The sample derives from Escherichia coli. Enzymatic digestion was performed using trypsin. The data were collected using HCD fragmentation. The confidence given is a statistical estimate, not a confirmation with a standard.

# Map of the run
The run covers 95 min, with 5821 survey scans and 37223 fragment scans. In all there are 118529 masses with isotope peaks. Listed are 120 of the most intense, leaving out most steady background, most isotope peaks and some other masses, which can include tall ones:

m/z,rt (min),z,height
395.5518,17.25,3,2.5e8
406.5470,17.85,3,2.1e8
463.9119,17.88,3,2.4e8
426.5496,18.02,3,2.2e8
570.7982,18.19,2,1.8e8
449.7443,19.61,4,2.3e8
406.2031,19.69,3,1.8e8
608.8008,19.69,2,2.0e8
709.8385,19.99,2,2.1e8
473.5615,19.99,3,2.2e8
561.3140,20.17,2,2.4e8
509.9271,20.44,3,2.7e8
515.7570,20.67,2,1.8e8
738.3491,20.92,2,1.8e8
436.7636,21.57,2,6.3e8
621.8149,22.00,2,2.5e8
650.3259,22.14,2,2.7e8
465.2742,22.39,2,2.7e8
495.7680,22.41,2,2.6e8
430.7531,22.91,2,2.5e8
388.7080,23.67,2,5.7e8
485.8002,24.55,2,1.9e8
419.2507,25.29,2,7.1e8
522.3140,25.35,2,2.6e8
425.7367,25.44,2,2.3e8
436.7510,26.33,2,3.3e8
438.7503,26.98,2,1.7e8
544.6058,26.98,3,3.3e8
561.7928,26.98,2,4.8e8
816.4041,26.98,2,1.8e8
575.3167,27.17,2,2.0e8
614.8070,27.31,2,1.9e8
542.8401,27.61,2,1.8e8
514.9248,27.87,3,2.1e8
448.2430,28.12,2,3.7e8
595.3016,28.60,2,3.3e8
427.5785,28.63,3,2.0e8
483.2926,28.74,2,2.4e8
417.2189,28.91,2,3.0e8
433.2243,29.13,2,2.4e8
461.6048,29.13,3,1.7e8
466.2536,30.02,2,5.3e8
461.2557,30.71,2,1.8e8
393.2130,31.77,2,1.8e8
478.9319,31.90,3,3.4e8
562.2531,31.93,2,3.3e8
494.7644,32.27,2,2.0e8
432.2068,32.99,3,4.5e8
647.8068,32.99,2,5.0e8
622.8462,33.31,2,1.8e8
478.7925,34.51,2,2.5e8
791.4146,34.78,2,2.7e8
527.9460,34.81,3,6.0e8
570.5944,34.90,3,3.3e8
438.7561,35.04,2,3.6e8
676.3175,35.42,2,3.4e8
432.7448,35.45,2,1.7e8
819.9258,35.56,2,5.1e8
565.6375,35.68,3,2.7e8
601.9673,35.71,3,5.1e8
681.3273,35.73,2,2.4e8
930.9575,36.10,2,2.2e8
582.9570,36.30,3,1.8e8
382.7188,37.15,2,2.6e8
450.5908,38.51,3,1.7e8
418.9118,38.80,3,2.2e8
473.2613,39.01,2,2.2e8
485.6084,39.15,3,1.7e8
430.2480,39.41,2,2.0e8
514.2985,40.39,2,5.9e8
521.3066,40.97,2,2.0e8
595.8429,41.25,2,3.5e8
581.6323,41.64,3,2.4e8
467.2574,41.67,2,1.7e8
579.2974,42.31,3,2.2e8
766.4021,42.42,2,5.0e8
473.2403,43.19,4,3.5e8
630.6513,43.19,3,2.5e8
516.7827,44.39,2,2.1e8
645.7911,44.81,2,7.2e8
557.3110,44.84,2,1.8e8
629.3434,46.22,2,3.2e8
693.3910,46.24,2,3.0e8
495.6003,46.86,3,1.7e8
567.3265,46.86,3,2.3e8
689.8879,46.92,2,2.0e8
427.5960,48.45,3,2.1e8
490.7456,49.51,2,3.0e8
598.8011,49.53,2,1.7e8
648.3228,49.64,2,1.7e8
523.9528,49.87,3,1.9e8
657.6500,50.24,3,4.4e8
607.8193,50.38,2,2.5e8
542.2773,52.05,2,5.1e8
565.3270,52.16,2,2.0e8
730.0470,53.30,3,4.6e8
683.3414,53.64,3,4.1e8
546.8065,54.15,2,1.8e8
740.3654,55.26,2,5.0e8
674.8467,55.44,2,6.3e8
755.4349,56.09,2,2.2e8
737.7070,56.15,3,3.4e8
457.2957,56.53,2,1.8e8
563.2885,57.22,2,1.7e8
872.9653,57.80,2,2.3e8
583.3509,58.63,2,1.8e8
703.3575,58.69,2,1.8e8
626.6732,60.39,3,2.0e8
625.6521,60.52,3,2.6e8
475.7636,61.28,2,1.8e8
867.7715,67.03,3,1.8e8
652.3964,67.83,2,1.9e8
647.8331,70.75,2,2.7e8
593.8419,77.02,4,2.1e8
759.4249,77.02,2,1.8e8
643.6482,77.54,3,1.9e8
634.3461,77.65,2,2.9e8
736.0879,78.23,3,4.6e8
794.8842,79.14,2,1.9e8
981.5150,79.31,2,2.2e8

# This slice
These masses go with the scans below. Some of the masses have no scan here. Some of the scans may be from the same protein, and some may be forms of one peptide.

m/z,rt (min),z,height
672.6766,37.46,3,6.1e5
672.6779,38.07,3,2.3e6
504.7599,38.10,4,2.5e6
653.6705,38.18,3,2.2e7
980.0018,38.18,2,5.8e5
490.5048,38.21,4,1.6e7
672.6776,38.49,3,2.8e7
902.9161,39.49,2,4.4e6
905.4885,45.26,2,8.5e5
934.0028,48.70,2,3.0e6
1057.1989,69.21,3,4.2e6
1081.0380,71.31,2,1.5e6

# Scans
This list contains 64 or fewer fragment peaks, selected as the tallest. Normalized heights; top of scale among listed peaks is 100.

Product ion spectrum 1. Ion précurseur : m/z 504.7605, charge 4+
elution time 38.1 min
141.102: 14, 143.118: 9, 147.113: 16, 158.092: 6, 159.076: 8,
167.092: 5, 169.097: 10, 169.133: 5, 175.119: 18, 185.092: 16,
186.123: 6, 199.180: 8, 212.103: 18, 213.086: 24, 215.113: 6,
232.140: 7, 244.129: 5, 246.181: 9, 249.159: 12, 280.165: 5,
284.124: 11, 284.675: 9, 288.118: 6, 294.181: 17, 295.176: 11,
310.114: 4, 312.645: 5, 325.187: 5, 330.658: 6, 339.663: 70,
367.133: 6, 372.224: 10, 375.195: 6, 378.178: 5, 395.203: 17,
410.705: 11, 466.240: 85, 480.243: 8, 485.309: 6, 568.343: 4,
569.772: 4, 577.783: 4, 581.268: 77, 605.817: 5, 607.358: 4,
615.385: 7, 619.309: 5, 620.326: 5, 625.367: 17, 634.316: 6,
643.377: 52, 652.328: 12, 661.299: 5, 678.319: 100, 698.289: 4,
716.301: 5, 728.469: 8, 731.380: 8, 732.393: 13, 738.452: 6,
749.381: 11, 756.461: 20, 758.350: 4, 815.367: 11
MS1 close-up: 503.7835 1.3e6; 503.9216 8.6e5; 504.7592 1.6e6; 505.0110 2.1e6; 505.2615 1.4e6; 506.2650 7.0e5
Plausible peptides:
  [Carbamidomethyl]-GDHTTFVKPNIPATGEFK [0.20]
  GDH[Carbamidomethyl]TTFVKPNIPATGEFK [0.15]
Fragment annotation for the first candidate:
147.11	y1 +K
294.18	y2 +F
480.24	y4 +GE
652.33	y6 +AT
749.38	y7 +P
375.20	y7++
367.13	b3 +[Carbamidomethyl]-GDH
716.30	b6 +TTF
815.37	b7 +V
577.78	b10++ +KPN
698.29	b6-H2O

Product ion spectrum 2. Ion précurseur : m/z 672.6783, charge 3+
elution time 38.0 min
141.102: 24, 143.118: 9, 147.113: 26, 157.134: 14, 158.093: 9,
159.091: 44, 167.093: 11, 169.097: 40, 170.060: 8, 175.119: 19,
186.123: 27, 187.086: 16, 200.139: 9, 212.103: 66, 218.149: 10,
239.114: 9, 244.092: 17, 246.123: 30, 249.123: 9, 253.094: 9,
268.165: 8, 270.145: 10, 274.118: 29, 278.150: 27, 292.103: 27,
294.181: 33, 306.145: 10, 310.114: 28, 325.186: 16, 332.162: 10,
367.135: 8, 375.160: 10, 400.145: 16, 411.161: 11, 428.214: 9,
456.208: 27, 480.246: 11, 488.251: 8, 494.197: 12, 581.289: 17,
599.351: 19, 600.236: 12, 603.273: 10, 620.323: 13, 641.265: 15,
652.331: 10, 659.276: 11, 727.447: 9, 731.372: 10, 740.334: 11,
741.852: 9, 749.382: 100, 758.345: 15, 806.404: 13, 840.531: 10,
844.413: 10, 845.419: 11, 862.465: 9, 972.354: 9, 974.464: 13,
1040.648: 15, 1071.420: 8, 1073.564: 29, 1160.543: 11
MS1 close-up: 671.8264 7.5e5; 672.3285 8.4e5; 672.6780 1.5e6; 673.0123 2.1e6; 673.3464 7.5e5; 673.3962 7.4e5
Plausible peptides:
  GDHTTFVK[Carbamidomethyl]PNIPATGEFK [0.90]
Fragment annotation:
147.11	y1 +K
294.18	y2 +F
480.25	y4 +GE
581.29	y5 +T
652.33	y6 +A
749.38	y7 +P
862.47	y8 +I
1073.56	y10 +PN
310.11	b3 +GDH
411.16	b4 +T
659.28	b6 +TF
758.35	b7 +V
731.37	y7-H2O
292.10	b3-H2O
494.20	b5-H2O
641.27	b6-H2O
740.33	b7-H2O
270.15	internal-PAT
325.19	internal-PNI
456.21	internal-PATGE
603.27	internal-PATGEF

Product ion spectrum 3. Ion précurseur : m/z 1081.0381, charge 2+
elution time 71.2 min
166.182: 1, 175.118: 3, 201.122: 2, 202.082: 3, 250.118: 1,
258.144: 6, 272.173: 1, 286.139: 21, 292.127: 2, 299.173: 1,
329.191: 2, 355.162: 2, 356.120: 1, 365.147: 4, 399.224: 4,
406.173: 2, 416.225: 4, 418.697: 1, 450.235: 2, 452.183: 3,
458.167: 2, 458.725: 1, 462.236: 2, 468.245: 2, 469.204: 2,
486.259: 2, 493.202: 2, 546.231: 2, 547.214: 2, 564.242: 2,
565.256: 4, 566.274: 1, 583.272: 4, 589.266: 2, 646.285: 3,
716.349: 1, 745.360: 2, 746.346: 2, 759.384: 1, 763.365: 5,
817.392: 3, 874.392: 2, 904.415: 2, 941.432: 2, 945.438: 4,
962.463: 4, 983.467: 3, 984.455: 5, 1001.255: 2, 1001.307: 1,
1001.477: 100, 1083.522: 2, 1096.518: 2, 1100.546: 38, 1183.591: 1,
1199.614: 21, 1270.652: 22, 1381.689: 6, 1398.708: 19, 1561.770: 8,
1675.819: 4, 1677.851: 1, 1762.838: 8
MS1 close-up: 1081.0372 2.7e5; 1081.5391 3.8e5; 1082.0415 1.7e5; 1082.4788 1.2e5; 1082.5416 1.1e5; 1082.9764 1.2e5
Plausible peptides:
  DGIISNYQAVVPSTWNSGPR [0.99]
Fragment annotation:
175.12	y1 +R
272.17	y2 +P
329.19	y3 +G
416.23	y4 +S
716.35	y6 +WN
817.39	y7 +T
904.42	y8 +S
1001.48	y9 +P
1100.55	y10 +V
1199.61	y11 +V
1270.65	y12 +A
1398.71	y13 +Q
1561.77	y14 +Y
1675.82	y15 +N
1762.84	y16 +S
286.14	b3 +DGI
399.22	b4 +I
486.26	b5 +S
763.37	b7 +NY
962.46	b9 +QA
983.47	y9-H2O
984.46	y9-NH3
1083.52	y10-NH3
1381.69	y13-NH3
468.25	b5-H2O
583.27	b6-NH3
745.36	b7-H2O
746.35	b7-NH3
874.39	b8-NH3
945.44	b9-NH3
258.14	a3
201.12	internal-IS
202.08	internal-SN
292.13	internal-YQ
299.17	internal-QAV
365.15	internal-SNY
406.17	internal-NYQ
462.24	internal-YQAV
493.20	internal-SNYQ

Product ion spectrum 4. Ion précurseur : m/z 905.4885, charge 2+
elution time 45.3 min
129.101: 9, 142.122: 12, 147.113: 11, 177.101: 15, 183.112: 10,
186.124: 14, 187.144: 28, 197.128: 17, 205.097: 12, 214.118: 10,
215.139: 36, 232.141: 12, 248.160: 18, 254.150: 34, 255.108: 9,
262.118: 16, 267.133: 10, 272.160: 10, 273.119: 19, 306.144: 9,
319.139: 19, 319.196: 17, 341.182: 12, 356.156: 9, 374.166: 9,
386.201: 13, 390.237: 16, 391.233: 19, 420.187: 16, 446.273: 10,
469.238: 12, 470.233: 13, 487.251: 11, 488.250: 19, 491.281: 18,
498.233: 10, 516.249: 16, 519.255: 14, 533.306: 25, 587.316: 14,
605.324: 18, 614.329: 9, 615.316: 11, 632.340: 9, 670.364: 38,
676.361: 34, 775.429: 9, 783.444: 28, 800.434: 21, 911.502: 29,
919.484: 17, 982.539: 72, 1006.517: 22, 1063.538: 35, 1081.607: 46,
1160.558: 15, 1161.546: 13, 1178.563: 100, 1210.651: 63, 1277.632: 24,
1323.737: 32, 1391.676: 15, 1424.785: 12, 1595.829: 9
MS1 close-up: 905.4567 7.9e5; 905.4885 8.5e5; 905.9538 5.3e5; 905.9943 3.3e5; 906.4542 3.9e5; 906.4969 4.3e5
Plausible peptides:
  LTGNTLEVAQLHSTLGR [0.90]
Fragment annotation:
232.14	y2 +GR
446.27	y4 +TL
533.31	y5 +S
670.36	y6 +H
783.44	y7 +L
911.50	y8 +Q
982.54	y9 +A
1081.61	y10 +V
1210.65	y11 +E
1323.74	y12 +L
1424.79	y13 +T
1595.83	y15 +GN
215.14	b2 +LT
272.16	b3 +G
386.20	b4 +N
487.25	b5 +T
197.13	b2-H2O
254.15	b3-H2O
469.24	b5-H2O
187.14	a2
255.11	internal-TGN-H2O
273.12	internal-TGN
374.17	internal-TGNT

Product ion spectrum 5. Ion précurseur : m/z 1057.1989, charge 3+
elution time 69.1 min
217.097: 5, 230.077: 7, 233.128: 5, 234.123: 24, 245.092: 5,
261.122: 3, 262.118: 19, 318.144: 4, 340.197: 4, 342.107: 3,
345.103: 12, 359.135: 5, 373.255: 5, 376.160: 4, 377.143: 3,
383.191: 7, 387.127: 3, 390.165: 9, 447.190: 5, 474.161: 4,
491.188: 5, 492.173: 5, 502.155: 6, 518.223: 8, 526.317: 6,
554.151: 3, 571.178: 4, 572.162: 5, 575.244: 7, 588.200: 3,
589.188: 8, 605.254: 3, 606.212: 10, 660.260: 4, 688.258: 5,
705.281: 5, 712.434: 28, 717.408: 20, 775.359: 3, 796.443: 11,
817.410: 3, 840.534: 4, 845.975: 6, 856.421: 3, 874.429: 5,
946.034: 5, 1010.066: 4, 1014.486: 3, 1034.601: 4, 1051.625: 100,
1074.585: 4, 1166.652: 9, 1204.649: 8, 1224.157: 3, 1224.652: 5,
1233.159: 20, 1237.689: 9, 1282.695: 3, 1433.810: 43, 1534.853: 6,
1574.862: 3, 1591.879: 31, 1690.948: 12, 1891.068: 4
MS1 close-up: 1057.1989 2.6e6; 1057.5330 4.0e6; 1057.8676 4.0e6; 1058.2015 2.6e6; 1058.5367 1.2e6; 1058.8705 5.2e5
Plausible peptides:
  NFNDDVGPYEQSLVGTPVADPNKPLEVVR [0.99]
Fragment annotation:
373.26	y3 +VVR
712.43	y6 +PLE
840.53	y7 +K
1051.63	y9 +PN
526.32	y9++
1166.65	y10 +D
1237.69	y11 +A
1433.81	y13 +PV
717.41	y13++
1534.85	y14 +T
1591.88	y15 +G
796.44	y15++
1690.95	y16 +V
845.98	y16++
1891.07	y18 +SL
946.03	y18++
1010.07	y19++ +Q
1074.59	y20++ +E
1204.65	y22++ +PY
1233.16	y23++ +G
1282.70	y24++ +V
262.12	b2 +NF
376.16	b3 +N
491.19	b4 +D
606.21	b5 +D
705.28	b6 +V
1034.60	y9-NH3
1574.86	y15-NH3
1224.16	y23-H2O++
1224.65	y23-NH3++
245.09	b2-NH3
359.14	b3-NH3
474.16	b4-NH3
588.20	b5-H2O
589.19	b5-NH3
688.26	b6-NH3
234.12	a2
230.08	internal-ND
233.13	internal-PY-CO
261.12	internal-PY
318.14	internal-GPY
340.20	internal-PNK
345.10	internal-NDD
377.14	internal-FND
383.19	internal-PVAD
390.17	internal-PYE
447.19	internal-GPYE
492.17	internal-FNDD
518.22	internal-PYEQ
605.25	internal-PYEQS

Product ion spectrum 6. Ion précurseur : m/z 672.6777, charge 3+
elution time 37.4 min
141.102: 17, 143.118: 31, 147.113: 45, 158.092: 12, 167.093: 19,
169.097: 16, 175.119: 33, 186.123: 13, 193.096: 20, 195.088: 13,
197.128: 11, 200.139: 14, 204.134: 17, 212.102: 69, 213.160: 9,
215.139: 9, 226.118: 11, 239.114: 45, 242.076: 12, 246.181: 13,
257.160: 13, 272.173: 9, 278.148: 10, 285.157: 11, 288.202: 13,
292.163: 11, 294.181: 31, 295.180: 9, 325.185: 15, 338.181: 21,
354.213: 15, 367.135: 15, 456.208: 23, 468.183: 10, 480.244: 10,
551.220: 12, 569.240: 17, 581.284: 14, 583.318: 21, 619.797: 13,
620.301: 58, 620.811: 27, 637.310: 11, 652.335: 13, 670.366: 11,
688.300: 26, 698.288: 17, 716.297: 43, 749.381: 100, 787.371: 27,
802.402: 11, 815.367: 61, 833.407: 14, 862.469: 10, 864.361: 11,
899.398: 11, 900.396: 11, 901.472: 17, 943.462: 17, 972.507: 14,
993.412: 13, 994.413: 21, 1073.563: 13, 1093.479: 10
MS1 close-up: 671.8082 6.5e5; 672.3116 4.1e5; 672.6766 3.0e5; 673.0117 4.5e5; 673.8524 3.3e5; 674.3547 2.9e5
Same precursor as scan 2. A modification may sit on another residue here, which would move the fragments between the two sites. Recurring here: scan 2's y1, y2, y4, y6, y7, y8 and y10.
Plausible peptides:
  [Carbamidomethyl]-GDHTTFVKPNIPATGEFK [0.70]
Fragment annotation:
147.11	y1 +K
294.18	y2 +F
480.24	y4 +GE
652.34	y6 +AT
749.38	y7 +P
862.47	y8 +I
1073.56	y10 +PN
367.14	b3 +[Carbamidomethyl]-GDH
468.18	b4 +T
716.30	b6 +TF
815.37	b7 +V
943.46	b8 +K
551.22	b5-H2O
698.29	b6-H2O
688.30	a6
787.37	a7
325.19	internal-PNI
456.21	internal-PATGE

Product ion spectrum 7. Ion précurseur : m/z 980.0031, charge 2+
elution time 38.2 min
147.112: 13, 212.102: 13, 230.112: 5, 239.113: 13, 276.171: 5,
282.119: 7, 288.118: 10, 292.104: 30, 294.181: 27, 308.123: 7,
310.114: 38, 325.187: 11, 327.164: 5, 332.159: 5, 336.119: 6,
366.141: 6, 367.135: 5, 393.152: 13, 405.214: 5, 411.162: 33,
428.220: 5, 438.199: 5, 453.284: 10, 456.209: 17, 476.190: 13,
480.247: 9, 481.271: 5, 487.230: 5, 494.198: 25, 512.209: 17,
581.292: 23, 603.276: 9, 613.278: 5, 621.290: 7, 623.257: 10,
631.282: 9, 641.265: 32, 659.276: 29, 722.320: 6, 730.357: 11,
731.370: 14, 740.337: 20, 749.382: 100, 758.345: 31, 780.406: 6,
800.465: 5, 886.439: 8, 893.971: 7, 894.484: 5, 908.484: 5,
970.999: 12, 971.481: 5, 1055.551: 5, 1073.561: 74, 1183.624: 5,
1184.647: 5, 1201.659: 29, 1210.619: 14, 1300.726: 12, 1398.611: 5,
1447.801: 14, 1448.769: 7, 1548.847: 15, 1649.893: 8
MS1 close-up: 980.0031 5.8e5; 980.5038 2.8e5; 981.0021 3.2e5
Against scan 2, the neutral mass is about 57.02 Da lighter. The peaks in common include that scan's b6, b7, y1, y2, y4, y5, y7 and y10.
Plausible peptides:
  GDHTTFVKPNIPATGEFK [0.99]
Fragment annotation:
147.11	y1 +K
294.18	y2 +F
480.25	y4 +GE
581.29	y5 +T
749.38	y7 +PA
1073.56	y10 +PNI
1201.66	y11 +K
1300.73	y12 +V
1447.80	y13 +F
1548.85	y14 +T
1649.89	y15 +T
893.97	y16++ +H
310.11	b3 +GDH
411.16	b4 +T
512.21	b5 +T
659.28	b6 +F
758.35	b7 +V
886.44	b8 +K
1210.62	b11 +PNI
276.17	y2-H2O
405.21	y3-H2O
731.37	y7-H2O
1055.55	y10-H2O
292.10	b3-H2O
393.15	b4-H2O
494.20	b5-H2O
641.27	b6-H2O
740.34	b7-H2O
282.12	a3
631.28	a6
971.00	precursor-H2O++
971.48	precursor-NH3++
212.10	internal-PN
230.11	internal-ATG
239.11	internal-HT
288.12	internal-TGE
325.19	internal-PNI
327.16	internal-PATG
453.28	internal-KPNI
456.21	internal-PATGE
487.23	internal-HTTF
603.28	internal-PATGEF

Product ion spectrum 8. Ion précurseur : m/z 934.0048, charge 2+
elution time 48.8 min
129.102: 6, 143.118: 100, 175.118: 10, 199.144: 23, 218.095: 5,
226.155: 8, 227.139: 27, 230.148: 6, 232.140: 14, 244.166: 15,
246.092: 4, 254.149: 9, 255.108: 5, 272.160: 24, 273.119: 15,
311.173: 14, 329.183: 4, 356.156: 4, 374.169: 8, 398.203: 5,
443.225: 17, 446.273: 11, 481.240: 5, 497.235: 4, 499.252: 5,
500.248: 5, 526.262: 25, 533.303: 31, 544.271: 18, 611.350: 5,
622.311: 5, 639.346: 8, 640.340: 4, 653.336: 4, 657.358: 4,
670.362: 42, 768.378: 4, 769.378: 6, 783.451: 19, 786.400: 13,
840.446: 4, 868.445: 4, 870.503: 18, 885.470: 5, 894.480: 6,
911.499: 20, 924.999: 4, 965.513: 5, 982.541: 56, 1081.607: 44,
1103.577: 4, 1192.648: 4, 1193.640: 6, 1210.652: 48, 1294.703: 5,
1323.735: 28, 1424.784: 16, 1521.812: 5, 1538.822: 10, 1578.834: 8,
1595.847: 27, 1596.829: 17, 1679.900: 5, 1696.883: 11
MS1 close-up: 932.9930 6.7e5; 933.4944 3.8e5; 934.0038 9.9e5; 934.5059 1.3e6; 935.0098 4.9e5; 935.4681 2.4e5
Against scan 4, this peptide measures about 57.03 Da heavier. The peaks in common include scan 4's y7, y8, y9, y10, y11, y12, y13 and y15. Shifted by that mass: scan 4's b4 to 443.23, b5 to 544.27.
Plausible peptides:
  [Carbamidomethyl]-LTGNTLEVAQLHSTLGR [0.80]
Fragment annotation:
175.12	y1 +R
232.14	y2 +G
446.27	y4 +TL
533.30	y5 +S
670.36	y6 +H
783.45	y7 +L
911.50	y8 +Q
982.54	y9 +A
1081.61	y10 +V
1210.65	y11 +E
1323.74	y12 +L
1424.78	y13 +T
1538.82	y14 +N
1595.85	y15 +G
1696.88	y16 +T
272.16	b2 +[Carbamidomethyl]-LT
329.18	b3 +G
443.23	b4 +N
544.27	b5 +T
657.36	b6 +L
786.40	b7 +E
885.47	b8 +V
653.34	y6-NH3
894.48	y8-NH3
965.51	y9-NH3
1192.65	y11-H2O
1193.64	y11-NH3
1521.81	y14-NH3
1578.83	y15-NH3
840.45	y16-NH3++
254.15	b2-H2O
311.17	b3-H2O
526.26	b5-H2O
639.35	b6-H2O
768.38	b7-H2O
769.38	b7-NH3
868.45	b8-NH3
143.12	a1
244.17	a2
925.00	precursor-H2O++
255.11	internal-TGN-H2O
273.12	internal-TGN
374.17	internal-TGNT

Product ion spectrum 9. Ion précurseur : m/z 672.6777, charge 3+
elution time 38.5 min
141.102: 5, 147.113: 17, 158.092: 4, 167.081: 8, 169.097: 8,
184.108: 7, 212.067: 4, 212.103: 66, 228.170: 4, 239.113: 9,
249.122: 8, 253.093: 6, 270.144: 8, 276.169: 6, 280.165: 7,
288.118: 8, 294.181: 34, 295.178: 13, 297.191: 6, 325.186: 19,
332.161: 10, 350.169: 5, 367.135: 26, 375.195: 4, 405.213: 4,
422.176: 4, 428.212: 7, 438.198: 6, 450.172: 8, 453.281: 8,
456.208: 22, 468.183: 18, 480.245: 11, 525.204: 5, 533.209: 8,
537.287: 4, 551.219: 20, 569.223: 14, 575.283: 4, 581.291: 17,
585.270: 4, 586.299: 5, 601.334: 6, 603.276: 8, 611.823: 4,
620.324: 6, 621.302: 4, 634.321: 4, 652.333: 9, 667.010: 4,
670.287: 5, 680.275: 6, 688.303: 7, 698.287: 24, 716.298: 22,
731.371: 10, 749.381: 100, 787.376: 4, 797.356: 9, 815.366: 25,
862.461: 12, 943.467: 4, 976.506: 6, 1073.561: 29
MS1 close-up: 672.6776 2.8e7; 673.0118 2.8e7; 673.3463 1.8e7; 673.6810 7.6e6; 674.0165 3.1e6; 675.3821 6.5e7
Same precursor as scan 2. A modification may sit on another residue here, which would move the fragments between the two sites. Recurring here: that scan's y1, y2, y4, y5, y6, y7, y8 and y10.
Plausible peptides:
  [Carbamidomethyl]-GDHTTFVKPNIPATGEFK [0.70]
Fragment annotation:
147.11	y1 +K
294.18	y2 +F
480.25	y4 +GE
581.29	y5 +T
652.33	y6 +A
749.38	y7 +P
375.20	y7++
862.46	y8 +I
976.51	y9 +N
1073.56	y10 +P
537.29	y10++
601.33	y11++ +K
367.14	b3 +[Carbamidomethyl]-GDH
468.18	b4 +T
716.30	b6 +TF
815.37	b7 +V
943.47	b8 +K
634.32	b11++ +PNI
276.17	y2-H2O
405.21	y3-H2O
731.37	y7-H2O
212.07	b2-H2O
450.17	b4-H2O
551.22	b5-H2O
698.29	b6-H2O
797.36	b7-H2O
688.30	a6
787.38	a7
141.10	internal-PA-CO
169.10	internal-PA
184.11	internal-PN-CO
212.10	internal-PN
228.17	internal-VK
239.11	internal-HT
249.12	internal-TF
253.09	internal-DH
270.14	internal-PAT
288.12	internal-TGE
325.19	internal-PNI
332.16	internal-TTF-H2O
350.17	internal-TTF
453.28	internal-KPNI
456.21	internal-PATGE
603.28	internal-PATGEF

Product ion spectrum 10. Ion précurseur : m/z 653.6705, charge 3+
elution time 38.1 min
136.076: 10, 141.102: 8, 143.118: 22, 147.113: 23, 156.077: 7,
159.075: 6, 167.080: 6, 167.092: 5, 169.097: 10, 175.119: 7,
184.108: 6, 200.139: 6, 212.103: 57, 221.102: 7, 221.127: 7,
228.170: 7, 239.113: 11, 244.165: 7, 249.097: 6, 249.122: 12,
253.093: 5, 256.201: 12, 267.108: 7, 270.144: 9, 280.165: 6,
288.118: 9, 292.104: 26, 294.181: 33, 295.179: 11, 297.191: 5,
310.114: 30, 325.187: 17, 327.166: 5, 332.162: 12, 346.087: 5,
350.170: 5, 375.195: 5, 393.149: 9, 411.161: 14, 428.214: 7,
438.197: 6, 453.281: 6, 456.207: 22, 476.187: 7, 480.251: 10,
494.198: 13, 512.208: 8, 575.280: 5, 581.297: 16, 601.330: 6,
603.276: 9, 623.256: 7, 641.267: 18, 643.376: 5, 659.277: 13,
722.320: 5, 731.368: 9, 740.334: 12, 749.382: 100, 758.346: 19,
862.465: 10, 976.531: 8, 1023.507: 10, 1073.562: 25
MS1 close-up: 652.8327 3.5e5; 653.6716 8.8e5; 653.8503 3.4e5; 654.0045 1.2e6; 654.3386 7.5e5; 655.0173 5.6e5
The same neutral mass as scan 7, at another charge and at about the same time. Recurring here: that scan's b5, b6, b7, y1, y2, y5, y7 and y10.
Plausible peptides:
  GDHTTFVKPNIPATGEFK [0.99]
Fragment annotation:
147.11	y1 +K
294.18	y2 +F
581.30	y5 +TGE
749.38	y7 +PA
375.20	y7++
862.47	y8 +I
1073.56	y10 +PN
601.33	y11++ +K
310.11	b3 +GDH
411.16	b4 +T
512.21	b5 +T
659.28	b6 +F
758.35	b7 +V
731.37	y7-H2O
292.10	b3-H2O
393.15	b4-H2O
494.20	b5-H2O
641.27	b6-H2O
740.33	b7-H2O
141.10	internal-PA-CO
159.08	internal-TG
169.10	internal-PA
184.11	internal-PN-CO
212.10	internal-PN
221.10	internal-HT-H2O
221.13	internal-TF-CO
228.17	internal-VK
239.11	internal-HT
249.12	internal-TF
253.09	internal-DH
270.14	internal-PAT
288.12	internal-TGE
325.19	internal-PNI
327.17	internal-PATG
332.16	internal-TTF-H2O
350.17	internal-TTF
453.28	internal-KPNI
456.21	internal-PATGE
603.28	internal-PATGEF

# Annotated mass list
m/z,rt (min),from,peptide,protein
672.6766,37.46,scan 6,[Carbamidomethyl]-GDHTTFVKPNIPATGEFK (uncertain),"hybC, if the peptide is right"
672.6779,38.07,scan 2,GDHTTFVK[Carbamidomethyl]PNIPATGEFK,hybC
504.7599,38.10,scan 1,[Carbamidomethyl]-GDHTTFVKPNIPATGEFK (only a guess),"hybC, if the peptide is right"
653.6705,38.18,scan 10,GDHTTFVKPNIPATGEFK,hybC
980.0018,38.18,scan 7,GDHTTFVKPNIPATGEFK,hybC
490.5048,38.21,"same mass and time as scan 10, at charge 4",GDHTTFVKPNIPATGEFK,hybC
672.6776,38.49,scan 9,[Carbamidomethyl]-GDHTTFVKPNIPATGEFK (uncertain),"hybC, if the peptide is right"
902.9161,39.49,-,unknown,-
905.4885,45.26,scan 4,LTGNTLEVAQLHSTLGR,hybC
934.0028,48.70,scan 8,[Carbamidomethyl]-LTGNTLEVAQLHSTLGR (uncertain),"hybC, if the peptide is right"
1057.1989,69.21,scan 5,NFNDDVGPYEQSLVGTPVADPNKPLEVVR,hybC
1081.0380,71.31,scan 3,DGIISNYQAVVPSTWNSGPR,hybC

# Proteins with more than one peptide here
- Scans 2, 3, 4, 5, 7 and 10: 4 peptides of Hydrogenase-2 large chain (hybC, P0ACE1). These scans cover residues 408-424, 453-470 and 490-538 of its 567 residues. Scans 1, 6, 8 and 9 may belong here too.